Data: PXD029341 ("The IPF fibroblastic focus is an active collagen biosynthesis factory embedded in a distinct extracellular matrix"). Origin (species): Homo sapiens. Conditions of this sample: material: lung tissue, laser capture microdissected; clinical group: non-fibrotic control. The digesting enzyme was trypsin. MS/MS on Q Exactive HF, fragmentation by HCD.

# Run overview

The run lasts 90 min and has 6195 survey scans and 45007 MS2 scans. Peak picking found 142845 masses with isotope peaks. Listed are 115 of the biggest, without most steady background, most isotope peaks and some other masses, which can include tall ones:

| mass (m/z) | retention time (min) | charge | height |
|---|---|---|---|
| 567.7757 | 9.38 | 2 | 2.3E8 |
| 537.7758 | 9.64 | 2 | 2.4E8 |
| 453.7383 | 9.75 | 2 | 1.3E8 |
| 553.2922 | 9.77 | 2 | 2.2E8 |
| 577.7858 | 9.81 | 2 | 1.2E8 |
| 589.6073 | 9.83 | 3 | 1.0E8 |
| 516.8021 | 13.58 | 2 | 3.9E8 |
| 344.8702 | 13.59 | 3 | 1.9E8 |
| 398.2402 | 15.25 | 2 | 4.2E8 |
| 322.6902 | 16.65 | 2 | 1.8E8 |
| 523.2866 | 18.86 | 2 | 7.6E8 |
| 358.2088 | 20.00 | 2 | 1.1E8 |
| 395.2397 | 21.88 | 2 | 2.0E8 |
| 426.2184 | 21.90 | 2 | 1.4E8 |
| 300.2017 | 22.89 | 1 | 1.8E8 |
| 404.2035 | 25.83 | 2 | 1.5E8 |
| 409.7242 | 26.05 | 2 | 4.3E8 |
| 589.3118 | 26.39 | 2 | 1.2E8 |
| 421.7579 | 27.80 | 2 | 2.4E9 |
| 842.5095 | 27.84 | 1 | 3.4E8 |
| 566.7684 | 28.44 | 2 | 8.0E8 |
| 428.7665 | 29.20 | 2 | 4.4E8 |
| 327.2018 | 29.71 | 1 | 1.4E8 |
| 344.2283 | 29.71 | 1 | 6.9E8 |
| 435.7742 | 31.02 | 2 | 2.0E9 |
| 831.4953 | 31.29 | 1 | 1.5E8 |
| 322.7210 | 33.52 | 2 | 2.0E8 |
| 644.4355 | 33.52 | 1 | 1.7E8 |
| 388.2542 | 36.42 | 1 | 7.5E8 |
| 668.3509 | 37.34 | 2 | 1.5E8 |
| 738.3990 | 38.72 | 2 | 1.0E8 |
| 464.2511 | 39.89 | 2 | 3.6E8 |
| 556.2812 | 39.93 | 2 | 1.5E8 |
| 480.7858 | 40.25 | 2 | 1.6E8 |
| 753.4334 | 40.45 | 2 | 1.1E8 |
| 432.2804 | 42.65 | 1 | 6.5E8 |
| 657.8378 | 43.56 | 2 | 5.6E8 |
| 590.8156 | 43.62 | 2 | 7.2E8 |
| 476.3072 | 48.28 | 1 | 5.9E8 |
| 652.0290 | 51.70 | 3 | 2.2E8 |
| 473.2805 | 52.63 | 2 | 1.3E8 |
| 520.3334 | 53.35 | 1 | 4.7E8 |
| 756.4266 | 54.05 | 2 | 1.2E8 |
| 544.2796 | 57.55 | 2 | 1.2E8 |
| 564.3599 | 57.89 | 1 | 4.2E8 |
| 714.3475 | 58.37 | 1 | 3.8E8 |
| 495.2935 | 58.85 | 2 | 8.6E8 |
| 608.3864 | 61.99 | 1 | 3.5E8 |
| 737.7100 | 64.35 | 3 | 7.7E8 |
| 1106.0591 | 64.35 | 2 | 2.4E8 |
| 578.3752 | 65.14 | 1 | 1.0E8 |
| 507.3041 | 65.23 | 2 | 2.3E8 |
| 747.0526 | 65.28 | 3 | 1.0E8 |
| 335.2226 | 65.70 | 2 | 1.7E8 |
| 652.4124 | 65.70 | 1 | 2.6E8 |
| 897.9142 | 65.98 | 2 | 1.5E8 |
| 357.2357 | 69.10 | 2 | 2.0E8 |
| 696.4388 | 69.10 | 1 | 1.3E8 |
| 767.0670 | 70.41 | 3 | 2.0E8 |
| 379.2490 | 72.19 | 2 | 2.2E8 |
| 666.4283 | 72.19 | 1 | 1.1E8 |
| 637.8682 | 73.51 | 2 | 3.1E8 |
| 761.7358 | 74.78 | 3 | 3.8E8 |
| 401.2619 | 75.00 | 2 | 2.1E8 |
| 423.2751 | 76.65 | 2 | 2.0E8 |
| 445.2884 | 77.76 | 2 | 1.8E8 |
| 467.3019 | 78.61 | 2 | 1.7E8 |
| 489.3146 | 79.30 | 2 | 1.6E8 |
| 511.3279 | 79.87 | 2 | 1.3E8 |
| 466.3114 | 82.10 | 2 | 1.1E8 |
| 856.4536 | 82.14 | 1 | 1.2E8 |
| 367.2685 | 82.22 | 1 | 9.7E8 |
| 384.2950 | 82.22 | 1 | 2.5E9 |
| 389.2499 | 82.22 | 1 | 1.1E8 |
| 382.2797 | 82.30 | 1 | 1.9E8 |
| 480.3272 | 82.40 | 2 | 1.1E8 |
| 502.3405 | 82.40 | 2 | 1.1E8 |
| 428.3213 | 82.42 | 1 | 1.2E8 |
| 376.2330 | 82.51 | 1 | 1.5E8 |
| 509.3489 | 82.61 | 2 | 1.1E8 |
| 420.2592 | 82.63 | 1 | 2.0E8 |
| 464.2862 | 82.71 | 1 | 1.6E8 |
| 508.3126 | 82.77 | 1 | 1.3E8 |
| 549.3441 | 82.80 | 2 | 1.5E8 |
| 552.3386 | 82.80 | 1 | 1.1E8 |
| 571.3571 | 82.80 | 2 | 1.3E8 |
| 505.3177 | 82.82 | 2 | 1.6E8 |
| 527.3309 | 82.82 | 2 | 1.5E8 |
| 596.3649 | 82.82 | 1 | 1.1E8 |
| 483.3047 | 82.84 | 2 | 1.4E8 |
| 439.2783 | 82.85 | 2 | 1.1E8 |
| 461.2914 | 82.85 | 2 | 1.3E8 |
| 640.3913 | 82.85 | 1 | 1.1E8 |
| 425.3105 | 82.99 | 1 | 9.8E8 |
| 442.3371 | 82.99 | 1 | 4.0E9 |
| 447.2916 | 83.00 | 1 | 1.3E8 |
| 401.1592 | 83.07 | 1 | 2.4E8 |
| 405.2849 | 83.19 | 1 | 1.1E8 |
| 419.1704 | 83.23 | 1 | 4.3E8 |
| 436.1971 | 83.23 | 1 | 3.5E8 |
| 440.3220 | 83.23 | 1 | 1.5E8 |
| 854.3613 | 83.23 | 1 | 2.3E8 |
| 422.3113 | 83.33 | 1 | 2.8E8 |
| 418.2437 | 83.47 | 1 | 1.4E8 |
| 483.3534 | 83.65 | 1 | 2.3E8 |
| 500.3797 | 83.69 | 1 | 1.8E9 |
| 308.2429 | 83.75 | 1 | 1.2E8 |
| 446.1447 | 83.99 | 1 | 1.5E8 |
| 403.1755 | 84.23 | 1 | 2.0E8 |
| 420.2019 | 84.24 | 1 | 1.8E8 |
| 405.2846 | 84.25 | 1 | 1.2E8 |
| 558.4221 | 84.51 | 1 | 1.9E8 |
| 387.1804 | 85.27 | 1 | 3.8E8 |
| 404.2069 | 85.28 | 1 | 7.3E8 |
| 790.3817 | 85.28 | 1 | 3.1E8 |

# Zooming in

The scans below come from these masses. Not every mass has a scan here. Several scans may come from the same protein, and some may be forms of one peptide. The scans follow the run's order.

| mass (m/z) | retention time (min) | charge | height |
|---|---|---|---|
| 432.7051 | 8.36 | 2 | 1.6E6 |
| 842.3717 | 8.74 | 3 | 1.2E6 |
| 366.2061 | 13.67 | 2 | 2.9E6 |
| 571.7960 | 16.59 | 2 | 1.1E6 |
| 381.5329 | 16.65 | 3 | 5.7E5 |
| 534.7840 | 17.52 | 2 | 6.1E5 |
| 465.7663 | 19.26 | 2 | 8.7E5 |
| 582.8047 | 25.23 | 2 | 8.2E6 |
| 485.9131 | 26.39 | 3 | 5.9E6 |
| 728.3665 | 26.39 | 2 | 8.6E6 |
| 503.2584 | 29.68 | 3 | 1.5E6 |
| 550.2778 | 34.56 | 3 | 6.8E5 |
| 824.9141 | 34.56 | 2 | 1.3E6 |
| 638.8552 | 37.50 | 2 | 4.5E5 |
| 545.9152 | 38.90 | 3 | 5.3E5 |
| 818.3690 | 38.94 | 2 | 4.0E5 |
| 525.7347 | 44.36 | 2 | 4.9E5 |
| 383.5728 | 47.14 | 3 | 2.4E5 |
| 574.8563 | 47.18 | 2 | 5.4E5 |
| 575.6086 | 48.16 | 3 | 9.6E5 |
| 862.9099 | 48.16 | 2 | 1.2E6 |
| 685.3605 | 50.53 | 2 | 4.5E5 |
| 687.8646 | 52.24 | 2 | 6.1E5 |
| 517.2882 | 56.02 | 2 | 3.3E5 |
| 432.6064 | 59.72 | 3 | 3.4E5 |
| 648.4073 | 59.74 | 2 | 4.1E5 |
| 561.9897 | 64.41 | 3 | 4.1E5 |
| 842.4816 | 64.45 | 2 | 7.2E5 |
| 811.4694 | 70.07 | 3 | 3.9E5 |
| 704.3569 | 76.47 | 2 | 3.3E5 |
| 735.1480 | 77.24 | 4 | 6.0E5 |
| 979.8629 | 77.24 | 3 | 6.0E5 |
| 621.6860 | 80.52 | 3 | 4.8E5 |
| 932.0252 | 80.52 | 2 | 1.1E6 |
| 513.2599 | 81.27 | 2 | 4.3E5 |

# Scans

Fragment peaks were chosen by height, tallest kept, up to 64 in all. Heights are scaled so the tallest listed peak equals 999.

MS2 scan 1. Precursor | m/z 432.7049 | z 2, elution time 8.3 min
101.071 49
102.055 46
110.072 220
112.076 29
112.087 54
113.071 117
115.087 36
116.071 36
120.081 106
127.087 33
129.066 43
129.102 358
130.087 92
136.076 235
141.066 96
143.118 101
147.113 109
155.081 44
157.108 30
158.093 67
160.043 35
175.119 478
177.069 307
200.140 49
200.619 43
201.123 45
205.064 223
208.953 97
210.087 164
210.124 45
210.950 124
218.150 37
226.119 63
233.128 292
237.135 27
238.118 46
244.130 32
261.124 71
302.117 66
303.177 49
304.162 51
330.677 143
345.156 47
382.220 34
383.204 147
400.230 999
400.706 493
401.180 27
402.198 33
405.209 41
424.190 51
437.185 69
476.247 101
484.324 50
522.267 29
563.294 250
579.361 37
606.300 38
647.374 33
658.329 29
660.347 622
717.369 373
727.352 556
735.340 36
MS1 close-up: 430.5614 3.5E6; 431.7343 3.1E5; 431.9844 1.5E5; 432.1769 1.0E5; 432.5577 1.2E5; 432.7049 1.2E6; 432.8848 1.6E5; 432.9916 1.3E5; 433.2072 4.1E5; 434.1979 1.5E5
Peaks accounted for:
| m/z | ion |
|---|---|
| 175.119 | y1 |
| 303.177 | y2 |
| 400.230 | y3 |
| 563.294 | y4 |
| 660.347 | y5 |
| 330.677 | y5^2+ |
| 717.369 | y6 |
| 205.064 | b2 |
| 302.117 | b3 |
| 157.108 | y1-H2O |
| 158.093 | y1-NH3 |
| 382.220 | y3-H2O |
| 383.204 | y3-NH3 |
| 141.066 | b2-CH4SO |
| 238.118 | b3-CH4SO |
| 401.180 | b4-CH4SO |
| 177.069 | a2 |
| 400.706 | prec-CH4SO^2+ |
| 424.190 | prec-NH3^2+ |
| 127.087 | internal-GP-CO |
| 155.081 | internal-GP |
| 226.119 | internal-PQ |
| 233.128 | internal-PY-CO |
| 261.124 | internal-PY |
| 101.071 | imm Q |
| 112.087 | imm R-NH3 |
| 136.076 | imm Y |
Leading candidate: M(ox)GPYPQR (almost certain)
Source protein: Hypoxia up-regulated protein 1 (HYOU1, Q9Y4L1)

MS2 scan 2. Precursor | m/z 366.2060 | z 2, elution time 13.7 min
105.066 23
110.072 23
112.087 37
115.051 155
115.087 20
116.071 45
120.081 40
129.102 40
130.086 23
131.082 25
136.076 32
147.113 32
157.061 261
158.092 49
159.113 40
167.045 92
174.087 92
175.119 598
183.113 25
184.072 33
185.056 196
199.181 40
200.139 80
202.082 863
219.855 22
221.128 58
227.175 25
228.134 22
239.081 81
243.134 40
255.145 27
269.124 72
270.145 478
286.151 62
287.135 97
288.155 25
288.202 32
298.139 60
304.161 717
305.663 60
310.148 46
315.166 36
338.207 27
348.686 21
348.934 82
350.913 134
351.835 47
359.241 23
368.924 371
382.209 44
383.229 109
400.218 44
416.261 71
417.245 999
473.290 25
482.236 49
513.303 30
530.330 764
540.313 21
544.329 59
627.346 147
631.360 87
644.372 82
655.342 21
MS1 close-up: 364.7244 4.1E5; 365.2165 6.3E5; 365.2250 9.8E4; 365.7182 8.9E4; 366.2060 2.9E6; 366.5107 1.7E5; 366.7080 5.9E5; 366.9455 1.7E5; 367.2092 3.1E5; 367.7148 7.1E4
Peaks accounted for:
| m/z | ion |
|---|---|
| 147.113 | y1 |
| 417.245 | y4 |
| 530.330 | y5 |
| 202.082 | b2 |
| 315.166 | b3 |
| 129.102 | y1-H2O |
| 130.086 | y1-NH3 |
| 200.139 | y2-H2O |
| 400.218 | y4-NH3 |
| 513.303 | y5-NH3 |
| 184.072 | b2-H2O |
| 185.056 | b2-NH3 |
| 298.139 | b3-NH3 |
| 174.087 | a2 |
Leading candidate: NSLQAAK (about even); alternatively SNLQAAK (less likely)
These differ by one swap of neighbours.
Source protein: Transport and Golgi organization protein 1 homolog (MIA3, Q5JRA6), if the peptide is right

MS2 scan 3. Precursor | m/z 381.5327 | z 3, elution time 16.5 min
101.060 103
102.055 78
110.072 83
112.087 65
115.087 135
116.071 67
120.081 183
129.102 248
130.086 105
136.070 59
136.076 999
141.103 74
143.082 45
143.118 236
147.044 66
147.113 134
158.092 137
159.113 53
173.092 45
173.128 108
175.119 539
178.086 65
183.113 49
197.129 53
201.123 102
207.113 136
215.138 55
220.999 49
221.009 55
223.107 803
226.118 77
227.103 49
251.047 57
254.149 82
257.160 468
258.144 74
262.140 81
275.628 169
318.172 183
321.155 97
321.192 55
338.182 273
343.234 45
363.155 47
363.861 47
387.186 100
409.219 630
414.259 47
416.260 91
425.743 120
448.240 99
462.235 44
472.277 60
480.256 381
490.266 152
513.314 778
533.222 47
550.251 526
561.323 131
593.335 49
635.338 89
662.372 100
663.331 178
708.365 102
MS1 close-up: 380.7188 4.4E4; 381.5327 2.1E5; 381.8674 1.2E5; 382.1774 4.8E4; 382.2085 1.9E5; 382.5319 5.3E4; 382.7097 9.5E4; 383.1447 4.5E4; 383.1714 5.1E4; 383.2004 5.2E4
Peaks accounted for:
| m/z | ion |
|---|---|
| 175.119 | y1 |
| 409.219 | y3 |
| 480.256 | y4 |
| 593.335 | y5 |
| 215.138 | b2 |
| 550.251 | b5 |
| 663.331 | b6 |
| 158.092 | y1-NH3 |
| 197.129 | b2-H2O |
| 635.338 | a6 |
| 112.087 | imm R-NH3 |
| 120.081 | imm F |
| 136.076 | imm Y |
Leading candidate: ITDYGLASFR (almost certain)
Source protein: Atrial natriuretic peptide receptor 2 (NPR2, P20594)

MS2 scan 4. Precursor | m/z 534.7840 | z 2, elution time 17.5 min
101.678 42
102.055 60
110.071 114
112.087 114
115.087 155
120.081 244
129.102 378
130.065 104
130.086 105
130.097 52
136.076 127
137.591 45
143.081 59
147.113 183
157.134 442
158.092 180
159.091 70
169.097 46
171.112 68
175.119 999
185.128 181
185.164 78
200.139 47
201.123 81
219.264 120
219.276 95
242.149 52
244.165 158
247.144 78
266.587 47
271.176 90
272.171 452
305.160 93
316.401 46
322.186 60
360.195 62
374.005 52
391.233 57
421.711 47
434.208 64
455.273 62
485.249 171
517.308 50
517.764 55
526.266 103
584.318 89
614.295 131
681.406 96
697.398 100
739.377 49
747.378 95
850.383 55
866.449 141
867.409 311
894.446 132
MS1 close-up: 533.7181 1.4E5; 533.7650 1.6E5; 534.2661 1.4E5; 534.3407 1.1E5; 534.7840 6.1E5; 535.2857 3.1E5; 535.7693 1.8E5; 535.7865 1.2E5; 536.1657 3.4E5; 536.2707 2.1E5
Peaks accounted for:
| m/z | ion |
|---|---|
| 175.119 | y1 |
| 322.186 | y2 |
| 485.249 | y3 |
| 614.295 | y4 |
| 185.128 | b2 |
| 455.273 | b4 |
| 584.318 | b5 |
| 747.378 | b6 |
| 894.446 | b7 |
| 158.092 | y1-NH3 |
| 305.160 | y2-NH3 |
| 867.409 | y6-NH3 |
| 434.208 | y6-NH3^2+ |
| 157.134 | a2 |
| 271.176 | a3 |
| 866.449 | a7 |
| 526.266 | prec-NH3^2+ |
| 102.055 | imm E |
| 112.087 | imm R-NH3 |
| 120.081 | imm F |
| 136.076 | imm Y |
Leading candidate: ALNREYFR (almost certain)
Source protein: Lon protease homolog, mitochondrial (LONP1, P36776)

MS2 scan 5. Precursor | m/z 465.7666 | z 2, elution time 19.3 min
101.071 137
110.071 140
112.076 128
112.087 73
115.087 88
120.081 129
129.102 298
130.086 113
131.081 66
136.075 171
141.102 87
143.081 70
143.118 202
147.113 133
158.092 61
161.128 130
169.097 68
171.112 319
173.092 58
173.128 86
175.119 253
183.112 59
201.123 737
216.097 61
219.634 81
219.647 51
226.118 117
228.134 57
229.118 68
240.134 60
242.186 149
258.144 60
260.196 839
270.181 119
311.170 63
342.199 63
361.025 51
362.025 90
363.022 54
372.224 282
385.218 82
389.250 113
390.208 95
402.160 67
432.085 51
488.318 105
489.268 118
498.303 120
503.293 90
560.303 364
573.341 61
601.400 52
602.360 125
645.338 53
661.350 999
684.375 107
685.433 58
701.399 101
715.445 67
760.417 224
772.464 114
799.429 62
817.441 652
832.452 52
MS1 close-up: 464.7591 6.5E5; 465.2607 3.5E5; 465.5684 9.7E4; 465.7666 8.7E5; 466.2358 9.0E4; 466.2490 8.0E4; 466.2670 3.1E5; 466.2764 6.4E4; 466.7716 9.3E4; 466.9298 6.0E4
Peaks accounted for: nothing assigned
Leading candidate: unassigned

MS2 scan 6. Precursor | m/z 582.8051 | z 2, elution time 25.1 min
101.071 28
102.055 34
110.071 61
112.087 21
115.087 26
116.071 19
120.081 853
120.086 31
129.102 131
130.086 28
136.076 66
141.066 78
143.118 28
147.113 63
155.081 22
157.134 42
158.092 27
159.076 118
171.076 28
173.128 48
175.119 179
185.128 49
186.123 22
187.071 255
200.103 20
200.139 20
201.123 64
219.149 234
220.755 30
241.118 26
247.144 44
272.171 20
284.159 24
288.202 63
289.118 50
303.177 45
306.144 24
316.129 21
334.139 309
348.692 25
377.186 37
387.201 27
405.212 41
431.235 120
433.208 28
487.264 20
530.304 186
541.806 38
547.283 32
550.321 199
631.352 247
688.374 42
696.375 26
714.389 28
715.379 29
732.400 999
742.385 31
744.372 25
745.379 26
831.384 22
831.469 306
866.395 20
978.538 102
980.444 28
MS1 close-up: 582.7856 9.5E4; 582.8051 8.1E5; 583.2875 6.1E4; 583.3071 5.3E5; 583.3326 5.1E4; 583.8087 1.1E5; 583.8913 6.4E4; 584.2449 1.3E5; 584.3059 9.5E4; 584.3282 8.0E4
Peaks accounted for:
| m/z | ion |
|---|---|
| 175.119 | y1 |
| 303.177 | y2 |
| 431.235 | y3 |
| 530.304 | y4 |
| 631.352 | y5 |
| 732.400 | y6 |
| 831.469 | y7 |
| 978.538 | y8 |
| 187.071 | b2 |
| 334.139 | b3 |
| 433.208 | b4 |
| 158.092 | y1-NH3 |
| 714.389 | y6-H2O |
| 715.379 | y6-NH3 |
| 316.129 | b3-H2O |
| 159.076 | a2 |
| 306.144 | a3 |
| 405.212 | a4 |
| 173.128 | internal-VT-CO |
| 201.123 | internal-VT |
| 219.149 | internal-FV-CO |
| 247.144 | internal-FV |
| 101.071 | imm Q |
| 102.055 | imm E |
| 112.087 | imm R-NH3 |
| 120.081 | imm F |
Leading candidate: GEFVTTVQQR (almost certain)
Source protein: Malate dehydrogenase, cytoplasmic (MDH1, P40925)

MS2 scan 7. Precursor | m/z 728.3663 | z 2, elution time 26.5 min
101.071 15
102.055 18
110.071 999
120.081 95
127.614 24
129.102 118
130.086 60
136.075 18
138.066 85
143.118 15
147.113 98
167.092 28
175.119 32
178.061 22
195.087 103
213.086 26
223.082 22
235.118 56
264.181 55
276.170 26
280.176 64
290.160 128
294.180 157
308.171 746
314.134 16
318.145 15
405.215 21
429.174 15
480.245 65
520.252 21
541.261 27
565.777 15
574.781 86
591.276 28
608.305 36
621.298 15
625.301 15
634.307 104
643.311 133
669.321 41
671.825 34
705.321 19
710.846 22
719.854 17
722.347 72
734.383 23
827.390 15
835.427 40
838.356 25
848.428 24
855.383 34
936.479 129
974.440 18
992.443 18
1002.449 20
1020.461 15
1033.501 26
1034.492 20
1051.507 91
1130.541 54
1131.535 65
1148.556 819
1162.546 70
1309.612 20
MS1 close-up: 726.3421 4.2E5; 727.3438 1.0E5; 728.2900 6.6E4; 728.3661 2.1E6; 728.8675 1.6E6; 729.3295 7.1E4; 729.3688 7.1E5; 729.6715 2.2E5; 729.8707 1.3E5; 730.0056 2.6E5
Peaks accounted for:
| m/z | ion |
|---|---|
| 147.113 | y1 |
| 294.180 | y2 |
| 480.245 | y4 |
| 608.305 | y5 |
| 722.347 | y6 |
| 835.427 | y7 |
| 936.479 | y8 |
| 1051.507 | y9 |
| 1148.556 | y10 |
| 574.781 | y10^2+ |
| 643.311 | y11^2+ |
| 671.825 | y12^2+ |
| 308.171 | b3 |
| 520.252 | b5 |
| 621.298 | b6 |
| 734.383 | b7 |
| 848.428 | b8 |
| 1033.501 | b10 |
| 1162.546 | b11 |
| 1309.612 | b12 |
| 129.102 | y1-H2O |
| 130.086 | y1-NH3 |
| 276.170 | y2-H2O |
| 405.215 | y3-H2O |
| 591.276 | y5-NH3 |
| 705.321 | y6-NH3 |
| 1130.541 | y10-H2O |
| 1131.535 | y10-NH3 |
| 565.777 | y10-H2O^2+ |
| 634.307 | y11-H2O^2+ |
| 290.160 | b3-H2O |
| 143.118 | a2 |
| 280.176 | a3 |
| 719.854 | prec-NH3^2+ |
| 167.092 | internal-GH-CO |
| 195.087 | internal-GH |
| 213.086 | internal-PD |
| 235.118 | internal-HP |
| 314.134 | internal-PDT |
| 429.174 | internal-NQGE |
| 541.261 | internal-PDTLN |
| 669.321 | internal-PDTLNQ |
| 101.071 | imm Q |
| 102.055 | imm E |
| 110.071 | imm H |
| 120.081 | imm F |
Leading candidate: LGHPDTLNQGEFK (almost certain)
Source protein: Protein S100-A9 (S100A9, P06702)

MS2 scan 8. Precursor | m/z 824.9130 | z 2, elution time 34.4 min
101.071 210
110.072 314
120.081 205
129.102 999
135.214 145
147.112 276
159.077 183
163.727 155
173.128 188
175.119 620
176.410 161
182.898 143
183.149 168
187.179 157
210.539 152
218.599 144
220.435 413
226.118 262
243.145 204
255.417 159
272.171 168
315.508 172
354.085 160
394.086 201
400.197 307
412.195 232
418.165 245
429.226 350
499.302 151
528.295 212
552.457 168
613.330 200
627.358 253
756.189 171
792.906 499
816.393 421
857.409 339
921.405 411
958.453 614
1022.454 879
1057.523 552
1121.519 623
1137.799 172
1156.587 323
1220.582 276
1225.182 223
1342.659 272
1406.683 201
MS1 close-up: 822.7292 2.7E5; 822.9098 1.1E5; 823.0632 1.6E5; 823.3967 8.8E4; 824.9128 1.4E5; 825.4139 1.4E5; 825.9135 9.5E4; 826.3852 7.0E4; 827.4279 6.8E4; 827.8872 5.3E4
Peaks accounted for:
| m/z | ion |
|---|---|
| 175.119 | y1 |
| 921.405 | y8 |
| 1022.454 | y9 |
| 1121.519 | y10 |
| 1220.582 | y11 |
| 1406.683 | y12 |
| 243.145 | b2 |
| 429.226 | b3 |
| 528.295 | b4 |
| 627.358 | b5 |
| 857.409 | y8-CH4SO |
| 958.453 | y9-CH4SO |
| 1057.523 | y10-CH4SO |
| 1156.587 | y11-CH4SO |
| 226.118 | b2-NH3 |
| 412.195 | b3-NH3 |
| 792.906 | prec-CH4SO^2+ |
| 816.393 | prec-NH3^2+ |
| 400.197 | internal-NWV |
| 101.071 | imm Q |
Leading candidate: KNWVVTGADDM(ox)QIR (highly likely)
Source protein: Coatomer subunit beta' (COPB2, P35606)

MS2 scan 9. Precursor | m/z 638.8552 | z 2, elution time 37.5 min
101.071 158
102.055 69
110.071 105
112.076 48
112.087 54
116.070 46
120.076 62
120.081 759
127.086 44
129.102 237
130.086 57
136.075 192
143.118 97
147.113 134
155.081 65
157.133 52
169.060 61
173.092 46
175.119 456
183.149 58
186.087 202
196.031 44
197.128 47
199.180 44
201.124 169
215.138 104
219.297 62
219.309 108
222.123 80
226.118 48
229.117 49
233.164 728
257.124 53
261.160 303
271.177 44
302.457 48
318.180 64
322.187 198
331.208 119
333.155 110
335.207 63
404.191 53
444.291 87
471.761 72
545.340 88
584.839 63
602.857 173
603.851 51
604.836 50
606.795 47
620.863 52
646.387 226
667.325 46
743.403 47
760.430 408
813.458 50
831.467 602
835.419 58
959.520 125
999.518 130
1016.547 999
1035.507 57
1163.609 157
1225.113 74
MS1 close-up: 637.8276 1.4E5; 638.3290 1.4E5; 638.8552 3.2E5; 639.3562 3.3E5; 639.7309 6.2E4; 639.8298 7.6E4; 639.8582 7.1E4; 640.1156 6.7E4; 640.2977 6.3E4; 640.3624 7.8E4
Peaks accounted for:
| m/z | ion |
|---|---|
| 175.119 | y1 |
| 331.208 | y2 |
| 444.291 | y3 |
| 545.340 | y4 |
| 646.387 | y5 |
| 760.430 | y6 |
| 831.467 | y7 |
| 959.520 | y8 |
| 1016.547 | y9 |
| 1163.609 | y10 |
| 261.160 | b2 |
| 318.180 | b3 |
| 743.403 | y6-NH3 |
| 813.458 | y7-H2O |
| 999.518 | y9-NH3 |
| 233.164 | a2 |
| 186.087 | internal-GQ |
| 197.128 | internal-TL-H2O |
| 215.138 | internal-TL |
| 257.124 | internal-GQA |
| 333.155 | internal-FGQ |
| 404.191 | internal-FGQA |
| 101.071 | imm Q |
| 112.087 | imm R-NH3 |
| 120.081 | imm F |
Leading candidate: IFGQANTTLK(fo)R (highly likely)
Source protein: Long-chain-fatty-acid--CoA ligase 1 (ACSL1, P33121)

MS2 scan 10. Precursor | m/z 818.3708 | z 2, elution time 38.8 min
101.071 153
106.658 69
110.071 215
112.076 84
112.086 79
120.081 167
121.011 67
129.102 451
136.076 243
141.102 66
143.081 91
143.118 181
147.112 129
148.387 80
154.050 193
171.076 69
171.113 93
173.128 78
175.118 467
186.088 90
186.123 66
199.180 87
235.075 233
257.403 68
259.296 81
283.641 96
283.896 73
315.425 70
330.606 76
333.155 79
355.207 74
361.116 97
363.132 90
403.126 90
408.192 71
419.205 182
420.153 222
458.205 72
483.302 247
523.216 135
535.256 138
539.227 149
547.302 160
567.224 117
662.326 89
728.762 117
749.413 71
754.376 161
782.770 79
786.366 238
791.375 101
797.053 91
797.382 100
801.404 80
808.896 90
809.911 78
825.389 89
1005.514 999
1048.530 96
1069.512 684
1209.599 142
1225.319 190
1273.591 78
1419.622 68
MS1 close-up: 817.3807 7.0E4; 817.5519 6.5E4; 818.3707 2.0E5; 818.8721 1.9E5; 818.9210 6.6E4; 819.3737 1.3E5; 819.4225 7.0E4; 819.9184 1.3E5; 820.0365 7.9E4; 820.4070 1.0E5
Peaks accounted for:
| m/z | ion |
|---|---|
| 175.118 | y1 |
| 419.205 | y3 |
| 547.302 | y4 |
| 662.326 | y5 |
| 825.389 | y6 |
| 1069.512 | y8 |
| 535.256 | y8^2+ |
| 1273.591 | y10 |
| 235.075 | b2 |
| 363.132 | b3 |
| 420.153 | b4 |
| 567.224 | b5 |
| 355.207 | y3-CH4SO |
| 483.302 | y4-CH4SO |
| 1005.514 | y8-CH4SO |
| 1209.599 | y10-CH4SO |
| 171.076 | b2-CH4SO |
| 403.126 | b4-NH3 |
| 539.227 | a5 |
| 786.366 | prec-CH4SO^2+ |
| 333.155 | internal-QGF |
| 408.192 | internal-PFY |
| 523.216 | internal-PFYD |
| 101.071 | imm Q |
| 112.086 | imm R-NH3 |
| 120.081 | imm F |
| 136.076 | imm Y |
Leading candidate: SM(ox)QGFPFYDKPM(ox)R (almost certain)
Source protein: U1 small nuclear ribonucleoprotein A (SNRPA, P09012)

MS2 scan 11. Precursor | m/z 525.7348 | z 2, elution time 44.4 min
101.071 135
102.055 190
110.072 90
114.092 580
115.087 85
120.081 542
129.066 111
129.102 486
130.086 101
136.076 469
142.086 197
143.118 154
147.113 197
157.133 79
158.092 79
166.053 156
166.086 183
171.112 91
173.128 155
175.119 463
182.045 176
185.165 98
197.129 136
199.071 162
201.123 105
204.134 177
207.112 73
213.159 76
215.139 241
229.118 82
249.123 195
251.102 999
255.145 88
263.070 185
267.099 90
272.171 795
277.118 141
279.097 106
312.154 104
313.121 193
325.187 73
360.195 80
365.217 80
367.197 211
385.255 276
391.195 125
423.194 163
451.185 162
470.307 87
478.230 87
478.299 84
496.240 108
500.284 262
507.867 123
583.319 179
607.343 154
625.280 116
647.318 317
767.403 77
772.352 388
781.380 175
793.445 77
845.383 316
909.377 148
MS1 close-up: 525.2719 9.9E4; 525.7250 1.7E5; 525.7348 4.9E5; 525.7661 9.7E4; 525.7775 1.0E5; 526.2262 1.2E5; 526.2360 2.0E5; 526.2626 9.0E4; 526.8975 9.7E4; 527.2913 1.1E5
Peaks accounted for:
| m/z | ion |
|---|---|
| 175.119 | y1 |
| 272.171 | y2 |
| 385.255 | y3 |
| 500.284 | y4 |
| 647.318 | y5 |
| 909.377 | y7 |
| 142.086 | b1 |
| 158.092 | y1-NH3 |
| 255.145 | y2-NH3 |
| 583.319 | y5-CH4SO |
| 845.383 | y7-CH4SO |
| 114.092 | a1 |
| 229.118 | a2 |
Leading candidate: (ac)-VDM(ox)M(ox)DLPR (almost certain)
Source protein: Replication protein A 14 kDa subunit (RPA3, P35244)
Probable second peptide in the scan: DYFEEYGK [z=2] - y1 147.113, y2 204.134, b2 279.097, y3 367.197, y4 496.240, y5 625.280, y6 772.352

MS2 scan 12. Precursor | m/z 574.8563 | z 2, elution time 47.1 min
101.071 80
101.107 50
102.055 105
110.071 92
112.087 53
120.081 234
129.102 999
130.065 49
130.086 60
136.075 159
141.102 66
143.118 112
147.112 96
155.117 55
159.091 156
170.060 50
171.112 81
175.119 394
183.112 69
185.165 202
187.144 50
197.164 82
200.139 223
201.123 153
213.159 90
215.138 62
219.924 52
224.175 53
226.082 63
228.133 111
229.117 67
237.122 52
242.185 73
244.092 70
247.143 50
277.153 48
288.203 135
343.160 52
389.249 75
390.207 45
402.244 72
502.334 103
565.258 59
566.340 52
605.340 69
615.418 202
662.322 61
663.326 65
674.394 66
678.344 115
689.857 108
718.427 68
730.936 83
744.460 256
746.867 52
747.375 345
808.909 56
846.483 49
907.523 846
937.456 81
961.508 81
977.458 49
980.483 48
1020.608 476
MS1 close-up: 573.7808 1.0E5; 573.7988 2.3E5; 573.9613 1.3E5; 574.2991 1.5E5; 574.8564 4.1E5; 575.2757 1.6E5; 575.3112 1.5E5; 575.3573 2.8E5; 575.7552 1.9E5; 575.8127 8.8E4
Peaks accounted for:
| m/z | ion |
|---|---|
| 175.119 | y1 |
| 389.249 | y3 |
| 502.334 | y4 |
| 615.418 | y5 |
| 744.460 | y6 |
| 907.523 | y7 |
| 1020.608 | y8 |
| 242.185 | b2 |
| 224.175 | b2-H2O |
| 101.107 | a1 |
| 566.340 | prec-NH3^2+ |
| 102.055 | imm E |
| 112.087 | imm R-NH3 |
| 136.075 | imm Y |
Leading candidate: KLYELIITR (almost certain)
Source protein: Calpain-1 catalytic subunit (CAPN1, P07384)

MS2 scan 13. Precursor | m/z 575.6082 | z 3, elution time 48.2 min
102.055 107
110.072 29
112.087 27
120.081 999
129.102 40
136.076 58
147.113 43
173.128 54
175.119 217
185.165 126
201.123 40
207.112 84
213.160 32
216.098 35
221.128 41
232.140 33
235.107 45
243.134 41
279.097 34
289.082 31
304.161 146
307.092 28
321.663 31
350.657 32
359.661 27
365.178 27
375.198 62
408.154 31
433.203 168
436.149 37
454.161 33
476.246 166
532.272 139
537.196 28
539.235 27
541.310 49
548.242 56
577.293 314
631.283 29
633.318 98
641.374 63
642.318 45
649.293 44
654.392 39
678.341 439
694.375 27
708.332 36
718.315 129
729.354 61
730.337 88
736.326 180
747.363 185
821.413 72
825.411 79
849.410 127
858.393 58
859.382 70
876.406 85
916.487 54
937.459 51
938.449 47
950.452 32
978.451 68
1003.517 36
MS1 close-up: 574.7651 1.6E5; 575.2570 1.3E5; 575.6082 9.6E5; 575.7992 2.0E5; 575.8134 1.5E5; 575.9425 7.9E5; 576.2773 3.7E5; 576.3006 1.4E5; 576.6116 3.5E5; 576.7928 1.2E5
Peaks accounted for:
| m/z | ion |
|---|---|
| 175.119 | y1 |
| 304.161 | y2 |
| 433.203 | y3 |
| 532.272 | y4 |
| 633.318 | y5 |
| 747.363 | y6 |
| 876.406 | y7 |
| 548.242 | b4 |
| 649.293 | b5 |
| 736.326 | b6 |
| 849.410 | b7 |
| 978.451 | b8 |
| 729.354 | y6-H2O |
| 730.337 | y6-NH3 |
| 365.178 | y6-H2O^2+ |
| 858.393 | y7-H2O |
| 859.382 | y7-NH3 |
| 631.283 | b5-H2O |
| 718.315 | b6-H2O |
| 359.661 | b6-H2O^2+ |
| 102.055 | a1 |
| 708.332 | a6 |
| 821.413 | a7 |
| 950.452 | a8 |
| 173.128 | internal-SL-CO |
| 201.123 | internal-SL |
| 216.098 | internal-NT |
| 243.134 | internal-LE |
| 112.087 | imm R-NH3 |
| 120.081 | imm F |
Leading candidate: ERDFTSLENTVEER (almost certain)
Source protein: Cytoskeleton-associated protein 4 (CKAP4, Q07065)

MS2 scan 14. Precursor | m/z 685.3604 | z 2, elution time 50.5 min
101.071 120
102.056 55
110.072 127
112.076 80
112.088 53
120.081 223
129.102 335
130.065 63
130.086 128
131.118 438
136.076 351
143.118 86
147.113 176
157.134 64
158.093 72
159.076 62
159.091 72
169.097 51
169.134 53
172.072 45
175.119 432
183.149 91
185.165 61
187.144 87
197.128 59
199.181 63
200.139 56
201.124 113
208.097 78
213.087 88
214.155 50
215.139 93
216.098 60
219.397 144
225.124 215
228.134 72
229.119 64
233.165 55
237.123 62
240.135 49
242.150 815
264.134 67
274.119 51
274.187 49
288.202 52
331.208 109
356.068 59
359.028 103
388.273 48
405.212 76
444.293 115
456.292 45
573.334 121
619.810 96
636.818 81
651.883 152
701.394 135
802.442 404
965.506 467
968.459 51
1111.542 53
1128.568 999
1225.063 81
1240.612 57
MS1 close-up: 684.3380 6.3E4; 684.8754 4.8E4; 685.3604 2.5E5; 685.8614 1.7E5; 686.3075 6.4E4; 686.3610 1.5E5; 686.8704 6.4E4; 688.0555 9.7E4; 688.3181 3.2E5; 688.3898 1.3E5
Peaks accounted for:
| m/z | ion |
|---|---|
| 175.119 | y1 |
| 274.187 | y2 |
| 331.208 | y3 |
| 444.293 | y4 |
| 573.334 | y5 |
| 701.394 | y6 |
| 802.442 | y7 |
| 965.506 | y8 |
| 1128.568 | y9 |
| 242.150 | b2 |
| 405.212 | b3 |
| 158.093 | y1-NH3 |
| 1111.542 | y9-NH3 |
| 619.810 | y10-H2O^2+ |
| 225.124 | b2-NH3 |
| 214.155 | a2 |
| 101.071 | imm Q |
| 102.056 | imm E |
| 112.088 | imm R-NH3 |
| 136.076 | imm Y |
Leading candidate: LQYYTQELGVR (almost certain)
Source protein: Cytosolic phospholipase A2 zeta (PLA2G4F, Q68DD2)

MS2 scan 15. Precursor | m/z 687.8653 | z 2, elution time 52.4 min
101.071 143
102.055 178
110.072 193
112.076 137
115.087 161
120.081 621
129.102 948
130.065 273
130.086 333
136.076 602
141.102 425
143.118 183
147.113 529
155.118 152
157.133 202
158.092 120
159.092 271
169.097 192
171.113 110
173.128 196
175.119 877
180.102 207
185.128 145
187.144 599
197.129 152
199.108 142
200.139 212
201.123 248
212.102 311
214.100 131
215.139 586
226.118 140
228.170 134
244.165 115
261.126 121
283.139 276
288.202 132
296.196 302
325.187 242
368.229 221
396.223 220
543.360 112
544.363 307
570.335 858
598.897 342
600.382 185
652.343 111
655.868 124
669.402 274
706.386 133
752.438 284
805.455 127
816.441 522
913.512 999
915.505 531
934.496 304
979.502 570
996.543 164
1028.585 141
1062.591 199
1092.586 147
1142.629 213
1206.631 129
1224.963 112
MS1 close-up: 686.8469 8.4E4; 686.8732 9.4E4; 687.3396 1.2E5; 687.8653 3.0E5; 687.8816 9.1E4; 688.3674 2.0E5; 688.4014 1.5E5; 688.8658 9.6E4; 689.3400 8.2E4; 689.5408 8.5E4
Peaks accounted for:
| m/z | ion |
|---|---|
| 175.119 | y1 |
| 288.202 | y2 |
| 570.335 | y5 |
| 669.402 | y6 |
| 816.441 | y7 |
| 979.502 | y8 |
| 1092.586 | y9 |
| 1206.631 | y10 |
| 652.343 | y11^2+ |
| 169.097 | b2 |
| 283.139 | b3 |
| 396.223 | b4 |
| 158.092 | y1-NH3 |
| 752.438 | y7-CH4SO |
| 915.505 | y8-CH4SO |
| 1028.585 | y9-CH4SO |
| 1142.629 | y10-CH4SO |
| 141.102 | a2 |
| 368.229 | a4 |
| 325.187 | internal-PNL |
| 101.071 | imm Q |
| 136.076 | imm Y |
Leading candidate: APNLYM(ox)VPQGIR (almost certain)
Source protein: Myoferlin (MYOF, Q9NZM1)

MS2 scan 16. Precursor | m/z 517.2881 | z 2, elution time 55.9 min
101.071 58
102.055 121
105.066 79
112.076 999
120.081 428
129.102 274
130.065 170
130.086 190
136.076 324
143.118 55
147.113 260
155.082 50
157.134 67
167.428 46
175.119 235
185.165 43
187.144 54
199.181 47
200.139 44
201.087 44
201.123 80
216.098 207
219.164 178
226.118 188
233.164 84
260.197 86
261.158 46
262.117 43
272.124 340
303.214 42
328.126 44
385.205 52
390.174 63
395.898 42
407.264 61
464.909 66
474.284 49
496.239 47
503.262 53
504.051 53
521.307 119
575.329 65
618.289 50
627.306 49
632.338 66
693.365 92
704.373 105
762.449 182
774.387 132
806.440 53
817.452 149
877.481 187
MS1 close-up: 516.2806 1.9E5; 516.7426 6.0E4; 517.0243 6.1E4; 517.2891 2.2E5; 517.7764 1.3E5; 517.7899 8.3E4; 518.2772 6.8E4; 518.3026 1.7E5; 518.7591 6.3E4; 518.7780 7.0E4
Peaks accounted for:
| m/z | ion |
|---|---|
| 147.113 | y1 |
| 260.197 | y2 |
| 407.264 | y3 |
| 521.307 | y4 |
| 261.158 | y4^2+ |
| 762.449 | y6 |
| 877.481 | y7 |
| 272.124 | b2 |
| 385.205 | b3 |
| 627.306 | b5 |
| 774.387 | b6 |
| 130.086 | y1-NH3 |
| 632.338 | y5-NH3 |
| 496.239 | b4-NH3 |
| 129.102 | a1 |
| 390.174 | internal-QNF |
| 503.262 | internal-LQNF |
| 101.071 | imm Q |
| 120.081 | imm F |
Leading candidate: K(fo)DLQNFLK (about even); alternatively (fo)-KDLQNFLK (less likely)
The site of the modification is ambiguous.
Source protein: Protein S100-A9 (S100A9, P06702)

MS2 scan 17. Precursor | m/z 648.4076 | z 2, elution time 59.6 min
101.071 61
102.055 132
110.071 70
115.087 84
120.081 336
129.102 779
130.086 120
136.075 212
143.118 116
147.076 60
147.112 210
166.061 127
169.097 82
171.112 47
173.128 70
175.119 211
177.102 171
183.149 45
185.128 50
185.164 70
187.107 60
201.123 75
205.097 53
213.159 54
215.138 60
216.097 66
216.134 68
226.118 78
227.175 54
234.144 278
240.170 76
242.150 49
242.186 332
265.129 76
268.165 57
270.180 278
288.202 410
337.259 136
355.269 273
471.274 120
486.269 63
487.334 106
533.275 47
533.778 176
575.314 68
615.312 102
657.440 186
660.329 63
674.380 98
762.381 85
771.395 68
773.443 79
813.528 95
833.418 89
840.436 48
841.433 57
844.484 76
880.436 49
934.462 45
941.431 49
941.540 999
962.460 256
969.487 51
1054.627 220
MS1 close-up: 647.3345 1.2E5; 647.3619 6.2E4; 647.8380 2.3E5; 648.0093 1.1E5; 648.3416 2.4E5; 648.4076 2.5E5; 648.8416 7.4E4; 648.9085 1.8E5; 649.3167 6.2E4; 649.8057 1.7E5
Peaks accounted for:
| m/z | ion |
|---|---|
| 175.119 | y1 |
| 288.202 | y2 |
| 575.314 | y5 |
| 674.380 | y6 |
| 773.443 | y7 |
| 844.484 | y8 |
| 941.540 | y9 |
| 471.274 | y9^2+ |
| 1054.627 | y10 |
| 242.186 | b2 |
| 355.269 | b3 |
| 337.259 | b3-H2O |
| 268.165 | internal-PAV |
| 270.180 | internal-AVV |
Leading candidate: LKLPAVVTADLR (almost certain)
Source protein: Electron transfer flavoprotein subunit beta (ETFB, P38117)

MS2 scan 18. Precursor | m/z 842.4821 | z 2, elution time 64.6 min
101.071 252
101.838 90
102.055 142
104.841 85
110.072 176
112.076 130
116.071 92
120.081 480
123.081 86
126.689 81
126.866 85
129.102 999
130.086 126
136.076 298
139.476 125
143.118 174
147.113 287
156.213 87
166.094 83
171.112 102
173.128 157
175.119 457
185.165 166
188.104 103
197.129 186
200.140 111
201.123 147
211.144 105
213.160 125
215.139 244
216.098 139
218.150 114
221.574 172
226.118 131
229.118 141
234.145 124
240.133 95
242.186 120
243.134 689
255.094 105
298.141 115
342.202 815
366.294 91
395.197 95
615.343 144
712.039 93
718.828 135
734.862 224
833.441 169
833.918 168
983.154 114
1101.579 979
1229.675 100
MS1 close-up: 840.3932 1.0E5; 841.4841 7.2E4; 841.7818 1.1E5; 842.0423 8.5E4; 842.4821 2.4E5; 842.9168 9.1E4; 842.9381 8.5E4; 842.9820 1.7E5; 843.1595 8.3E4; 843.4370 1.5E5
Peaks accounted for:
| m/z | ion |
|---|---|
| 147.113 | y1 |
| 234.145 | y2 |
| 1101.579 | y11 |
| 1229.675 | y12 |
| 615.343 | y12^2+ |
| 243.134 | b2 |
| 342.202 | b3 |
| 129.102 | y1-H2O |
| 130.086 | y1-NH3 |
| 215.139 | a2 |
| 102.055 | imm E |
Leading candidate: IEVIKPGDLGVDLTSK (highly likely)
Source protein: Electron transfer flavoprotein subunit beta (ETFB, P38117)

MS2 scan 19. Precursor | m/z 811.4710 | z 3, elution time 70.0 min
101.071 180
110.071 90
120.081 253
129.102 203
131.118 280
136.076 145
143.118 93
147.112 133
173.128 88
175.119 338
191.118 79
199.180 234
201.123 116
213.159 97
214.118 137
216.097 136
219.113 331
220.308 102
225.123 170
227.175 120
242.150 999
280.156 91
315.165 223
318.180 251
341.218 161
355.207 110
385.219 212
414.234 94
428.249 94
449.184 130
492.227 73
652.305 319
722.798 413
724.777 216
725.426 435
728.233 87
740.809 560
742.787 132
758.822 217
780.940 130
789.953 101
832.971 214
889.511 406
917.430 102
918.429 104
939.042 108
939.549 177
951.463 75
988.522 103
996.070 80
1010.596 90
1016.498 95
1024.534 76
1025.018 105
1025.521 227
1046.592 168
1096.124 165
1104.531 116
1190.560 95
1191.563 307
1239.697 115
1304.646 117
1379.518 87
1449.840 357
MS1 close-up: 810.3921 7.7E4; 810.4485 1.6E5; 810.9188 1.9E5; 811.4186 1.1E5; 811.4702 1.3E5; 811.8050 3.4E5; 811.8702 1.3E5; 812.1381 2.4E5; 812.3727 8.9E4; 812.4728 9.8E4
Peaks accounted for:
| m/z | ion |
|---|---|
| 147.112 | y1 |
| 355.207 | y3 |
| 939.549 | y8 |
| 1010.596 | y9 |
| 1239.697 | y11 |
| 1449.840 | y13 |
| 725.426 | y13^2+ |
| 832.971 | y15^2+ |
| 889.511 | y16^2+ |
| 939.042 | y17^2+ |
| 996.070 | y18^2+ |
| 1046.592 | y19^2+ |
| 1096.124 | y20^2+ |
| 242.150 | b2 |
| 341.218 | b3 |
| 129.102 | y1-H2O |
| 201.123 | y2-NH3 |
| 780.940 | y14-NH3^2+ |
| 225.123 | b2-NH3 |
| 315.165 | internal-VTN |
| 414.234 | internal-VTNV |
| 428.249 | internal-TNVL |
| 101.071 | imm Q |
| 110.071 | imm H |
Leading candidate: LQVTNVLSQPLTQATVK(me)LEHAK (more likely than not); alternatively LQVTNVLSQPLTQATVKLE(me)HAK (less likely)
The site of the modification is ambiguous.
Source protein: Dolichyl-diphosphooligosaccharide--protein glycosyltransferase subunit 2 (RPN2, P04844)

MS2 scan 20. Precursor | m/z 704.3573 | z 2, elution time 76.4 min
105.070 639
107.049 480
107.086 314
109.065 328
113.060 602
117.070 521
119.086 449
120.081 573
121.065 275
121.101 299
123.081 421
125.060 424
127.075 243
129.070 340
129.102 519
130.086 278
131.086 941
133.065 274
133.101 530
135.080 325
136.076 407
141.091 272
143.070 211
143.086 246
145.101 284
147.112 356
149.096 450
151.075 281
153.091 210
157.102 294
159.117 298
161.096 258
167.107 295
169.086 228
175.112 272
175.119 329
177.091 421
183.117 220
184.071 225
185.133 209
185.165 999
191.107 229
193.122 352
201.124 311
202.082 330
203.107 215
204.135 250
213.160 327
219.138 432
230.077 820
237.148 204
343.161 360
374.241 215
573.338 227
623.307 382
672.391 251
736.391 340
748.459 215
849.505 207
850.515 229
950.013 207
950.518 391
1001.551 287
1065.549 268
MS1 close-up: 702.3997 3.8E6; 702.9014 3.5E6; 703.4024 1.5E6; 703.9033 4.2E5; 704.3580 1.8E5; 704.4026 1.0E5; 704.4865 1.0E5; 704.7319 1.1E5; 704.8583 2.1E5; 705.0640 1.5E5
Peaks accounted for:
| m/z | ion |
|---|---|
| 147.112 | y1 |
| 623.307 | y5 |
| 736.391 | y6 |
| 950.518 | y8 |
| 1065.549 | y9 |
| 230.077 | b2 |
| 343.161 | b3 |
| 129.102 | y1-H2O |
| 130.086 | y1-NH3 |
| 672.391 | y6-CH4SO |
| 1001.551 | y9-CH4SO |
| 202.082 | a2 |
Leading candidate: NDLDTLLSM(ox)EIK (almost certain)
Source protein: Engulfment and cell motility protein 1 (ELMO1, Q92556)

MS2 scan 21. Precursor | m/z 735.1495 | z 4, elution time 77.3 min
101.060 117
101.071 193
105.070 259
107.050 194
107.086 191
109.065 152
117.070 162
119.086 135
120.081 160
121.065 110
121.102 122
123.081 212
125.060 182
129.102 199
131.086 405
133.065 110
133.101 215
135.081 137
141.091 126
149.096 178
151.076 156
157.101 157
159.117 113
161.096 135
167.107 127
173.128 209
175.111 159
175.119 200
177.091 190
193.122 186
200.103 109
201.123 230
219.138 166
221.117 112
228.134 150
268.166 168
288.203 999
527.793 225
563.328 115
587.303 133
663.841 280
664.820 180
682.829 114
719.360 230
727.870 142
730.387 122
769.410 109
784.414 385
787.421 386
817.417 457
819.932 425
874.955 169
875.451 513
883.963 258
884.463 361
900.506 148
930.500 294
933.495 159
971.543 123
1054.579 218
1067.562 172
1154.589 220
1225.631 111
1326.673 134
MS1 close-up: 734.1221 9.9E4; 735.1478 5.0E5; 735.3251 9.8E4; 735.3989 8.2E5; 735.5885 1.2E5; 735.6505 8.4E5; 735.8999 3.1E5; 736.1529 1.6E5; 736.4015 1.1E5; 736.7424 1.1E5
Peaks accounted for:
| m/z | ion |
|---|---|
| 175.119 | y1 |
| 288.203 | y2 |
| 730.387 | y6 |
| 817.417 | y7 |
| 930.500 | y8 |
| 1067.562 | y9 |
| 1154.589 | y10 |
| 1225.631 | y11 |
| 1326.673 | y12 |
| 663.841 | y12^2+ |
| 727.870 | y13^2+ |
| 784.414 | y14^2+ |
| 819.932 | y15^2+ |
| 883.963 | y16^2+ |
| 933.495 | y17^2+ |
| 201.123 | b2 |
| 587.303 | b5 |
| 787.421 | b7 |
| 900.506 | b8 |
| 971.543 | b9 |
| 719.360 | y13-NH3^2+ |
| 874.955 | y16-H2O^2+ |
| 875.451 | y16-NH3^2+ |
| 769.410 | b7-H2O |
| 1054.579 | b10-H2O |
| 527.793 | b10-H2O^2+ |
| 173.128 | a2 |
| 200.103 | internal-QA |
| 228.134 | internal-VQ |
| 101.071 | imm Q |
| 884.463 | y16^2+ isotope |
Leading candidate: LSKEETVLATVQALQTASHLSQQADLR (almost certain)
Source protein: Dolichyl-diphosphooligosaccharide--protein glycosyltransferase subunit 2 (RPN2, P04844)

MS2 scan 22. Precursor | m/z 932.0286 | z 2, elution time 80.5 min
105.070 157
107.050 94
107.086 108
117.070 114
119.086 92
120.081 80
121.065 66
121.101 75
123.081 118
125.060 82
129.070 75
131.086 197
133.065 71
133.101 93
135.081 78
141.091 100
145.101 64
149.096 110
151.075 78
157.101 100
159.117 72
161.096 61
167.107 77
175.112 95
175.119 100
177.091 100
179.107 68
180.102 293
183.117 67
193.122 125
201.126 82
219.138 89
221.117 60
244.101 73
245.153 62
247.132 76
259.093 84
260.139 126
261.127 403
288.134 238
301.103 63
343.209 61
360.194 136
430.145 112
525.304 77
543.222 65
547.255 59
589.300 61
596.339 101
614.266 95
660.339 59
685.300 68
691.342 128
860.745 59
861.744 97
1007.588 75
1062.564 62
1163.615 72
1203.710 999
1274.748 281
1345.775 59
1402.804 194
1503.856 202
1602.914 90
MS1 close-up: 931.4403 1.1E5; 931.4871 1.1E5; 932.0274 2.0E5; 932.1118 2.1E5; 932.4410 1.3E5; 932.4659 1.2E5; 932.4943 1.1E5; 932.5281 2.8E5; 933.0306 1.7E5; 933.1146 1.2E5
Peaks accounted for:
| m/z | ion |
|---|---|
| 175.119 | y1 |
| 1007.588 | y9 |
| 1203.710 | y11 |
| 1274.748 | y12 |
| 1345.775 | y13 |
| 1402.804 | y14 |
| 1503.856 | y15 |
| 1602.914 | y16 |
| 261.127 | b2 |
| 360.194 | b3 |
| 589.300 | b6 |
| 660.339 | b7 |
| 525.304 | b6-CH4SO |
| 596.339 | b7-CH4SO |
| 120.081 | imm F |
Leading candidate: LM(ox)VTGAAPVSATVLTFLR (highly likely)
Source protein: Long-chain-fatty-acid--CoA ligase 1 (ACSL1, P33121)

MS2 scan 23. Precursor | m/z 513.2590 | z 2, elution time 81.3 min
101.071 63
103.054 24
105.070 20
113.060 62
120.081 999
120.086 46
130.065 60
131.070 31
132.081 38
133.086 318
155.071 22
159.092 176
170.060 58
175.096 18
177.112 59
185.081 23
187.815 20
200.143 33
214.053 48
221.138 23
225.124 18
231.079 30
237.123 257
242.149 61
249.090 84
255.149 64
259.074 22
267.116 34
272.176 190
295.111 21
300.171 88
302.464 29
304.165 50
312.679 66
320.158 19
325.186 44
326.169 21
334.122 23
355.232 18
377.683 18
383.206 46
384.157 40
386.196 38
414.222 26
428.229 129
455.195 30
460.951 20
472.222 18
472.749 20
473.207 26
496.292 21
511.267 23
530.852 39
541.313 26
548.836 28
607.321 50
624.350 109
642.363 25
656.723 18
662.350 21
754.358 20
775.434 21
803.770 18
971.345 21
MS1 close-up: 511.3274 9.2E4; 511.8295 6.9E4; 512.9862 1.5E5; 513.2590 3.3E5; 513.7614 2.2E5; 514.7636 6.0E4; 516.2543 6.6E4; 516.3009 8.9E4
Peaks accounted for:
| m/z | ion |
|---|---|
| 237.123 | y2 |
| 384.157 | y3 |
| 300.171 | b2 |
| 428.229 | b3 |
| 541.313 | b4 |
| 642.363 | b5 |
| 320.158 | y3-CH4SO |
| 662.350 | y6-CH4SO |
| 775.434 | y7-CH4SO |
| 624.350 | b5-H2O |
| 272.176 | a2 |
| 231.079 | internal-TM(ox)-H2O |
| 242.149 | internal-LQ |
| 249.090 | internal-TM(ox) |
| 267.116 | internal-M(ox)F-CO |
| 295.111 | internal-M(ox)F |
| 355.232 | internal-LQL |
| 101.071 | imm Q |
| 120.081 | imm F |
| 159.092 | imm W |
Leading candidate: WLQLTM(ox)FA (almost certain)
Source protein: Calpain-1 catalytic subunit (CAPN1, P07384)

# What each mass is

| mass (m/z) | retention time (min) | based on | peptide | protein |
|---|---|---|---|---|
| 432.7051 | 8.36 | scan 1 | M(ox)GPYPQR | HYOU1 |
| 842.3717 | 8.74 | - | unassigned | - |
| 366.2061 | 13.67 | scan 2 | NSLQAAK (only a guess) | MIA3, if the peptide is right |
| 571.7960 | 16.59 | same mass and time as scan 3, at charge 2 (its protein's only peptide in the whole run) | ITDYGLASFR | NPR2 (rests on one peptide) |
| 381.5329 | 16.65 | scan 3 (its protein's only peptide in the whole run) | ITDYGLASFR | NPR2 (rests on one peptide) |
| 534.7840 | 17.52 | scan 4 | ALNREYFR | LONP1 |
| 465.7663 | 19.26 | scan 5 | unassigned | - |
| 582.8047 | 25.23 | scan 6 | GEFVTTVQQR | MDH1 |
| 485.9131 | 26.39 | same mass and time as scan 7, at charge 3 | LGHPDTLNQGEFK | S100A9 |
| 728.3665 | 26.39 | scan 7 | LGHPDTLNQGEFK | S100A9 |
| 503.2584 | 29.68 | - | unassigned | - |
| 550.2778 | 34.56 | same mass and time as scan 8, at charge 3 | KNWVVTGADDM(ox)QIR | COPB2 |
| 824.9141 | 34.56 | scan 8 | KNWVVTGADDM(ox)QIR | COPB2 |
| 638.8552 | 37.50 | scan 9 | IFGQANTTLK(fo)R | ACSL1 |
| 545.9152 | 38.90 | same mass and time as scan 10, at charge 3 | SM(ox)QGFPFYDKPM(ox)R | SNRPA |
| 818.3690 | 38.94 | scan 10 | SM(ox)QGFPFYDKPM(ox)R | SNRPA |
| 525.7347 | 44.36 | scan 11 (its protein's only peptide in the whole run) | (ac)-VDM(ox)M(ox)DLPR | RPA3 (rests on one peptide) |
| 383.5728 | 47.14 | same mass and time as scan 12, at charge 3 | KLYELIITR | CAPN1 |
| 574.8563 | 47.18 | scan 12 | KLYELIITR | CAPN1 |
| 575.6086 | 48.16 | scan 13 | ERDFTSLENTVEER | CKAP4 |
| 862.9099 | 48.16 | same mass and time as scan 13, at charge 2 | ERDFTSLENTVEER | CKAP4 |
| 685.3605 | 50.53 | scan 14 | LQYYTQELGVR | PLA2G4F |
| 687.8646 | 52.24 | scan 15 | APNLYM(ox)VPQGIR | MYOF |
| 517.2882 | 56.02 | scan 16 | K(fo)DLQNFLK (site uncertain) | S100A9 |
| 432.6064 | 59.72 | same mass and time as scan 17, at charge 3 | LKLPAVVTADLR | ETFB |
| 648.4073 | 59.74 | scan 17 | LKLPAVVTADLR | ETFB |
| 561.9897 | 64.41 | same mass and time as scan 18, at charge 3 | IEVIKPGDLGVDLTSK | ETFB |
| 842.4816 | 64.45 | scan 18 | IEVIKPGDLGVDLTSK | ETFB |
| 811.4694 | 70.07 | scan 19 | LQVTNVLSQPLTQATVK(me)LEHAK (site uncertain) | RPN2 |
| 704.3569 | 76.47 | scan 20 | NDLDTLLSM(ox)EIK | ELMO1 |
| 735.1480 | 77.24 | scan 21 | LSKEETVLATVQALQTASHLSQQADLR | RPN2 |
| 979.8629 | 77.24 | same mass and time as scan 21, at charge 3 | LSKEETVLATVQALQTASHLSQQADLR | RPN2 |
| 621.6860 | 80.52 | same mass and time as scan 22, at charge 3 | LM(ox)VTGAAPVSATVLTFLR | ACSL1 |
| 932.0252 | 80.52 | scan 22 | LM(ox)VTGAAPVSATVLTFLR | ACSL1 |
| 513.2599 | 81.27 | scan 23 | WLQLTM(ox)FA | CAPN1 |

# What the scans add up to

- Scans 7 and 16: 2 peptides of Protein S100-A9 (S100A9, P06702). These scans cover residues 26-38 and 43-50 of its 114 residues.
- Scans 9 and 22: 2 peptides of Long-chain-fatty-acid--CoA ligase 1 (ACSL1, P33121). These scans cover residues 377-387 and 430-447 of its 698 residues.
- Scans 12 and 23: 2 peptides of Calpain-1 catalytic subunit (CAPN1, P07384). These scans cover residues 654-662 and 707-714 of its 714 residues.
- Scans 17 and 18: 2 peptides of Electron transfer flavoprotein subunit beta (ETFB, P38117). These scans cover residues 175-186 and 206-221 of its 255 residues.
- Scans 19 and 21: 2 peptides of Dolichyl-diphosphooligosaccharide--protein glycosyltransferase subunit 2 (RPN2, P04844). These scans cover residues 152-178 and 290-311 of its 631 residues.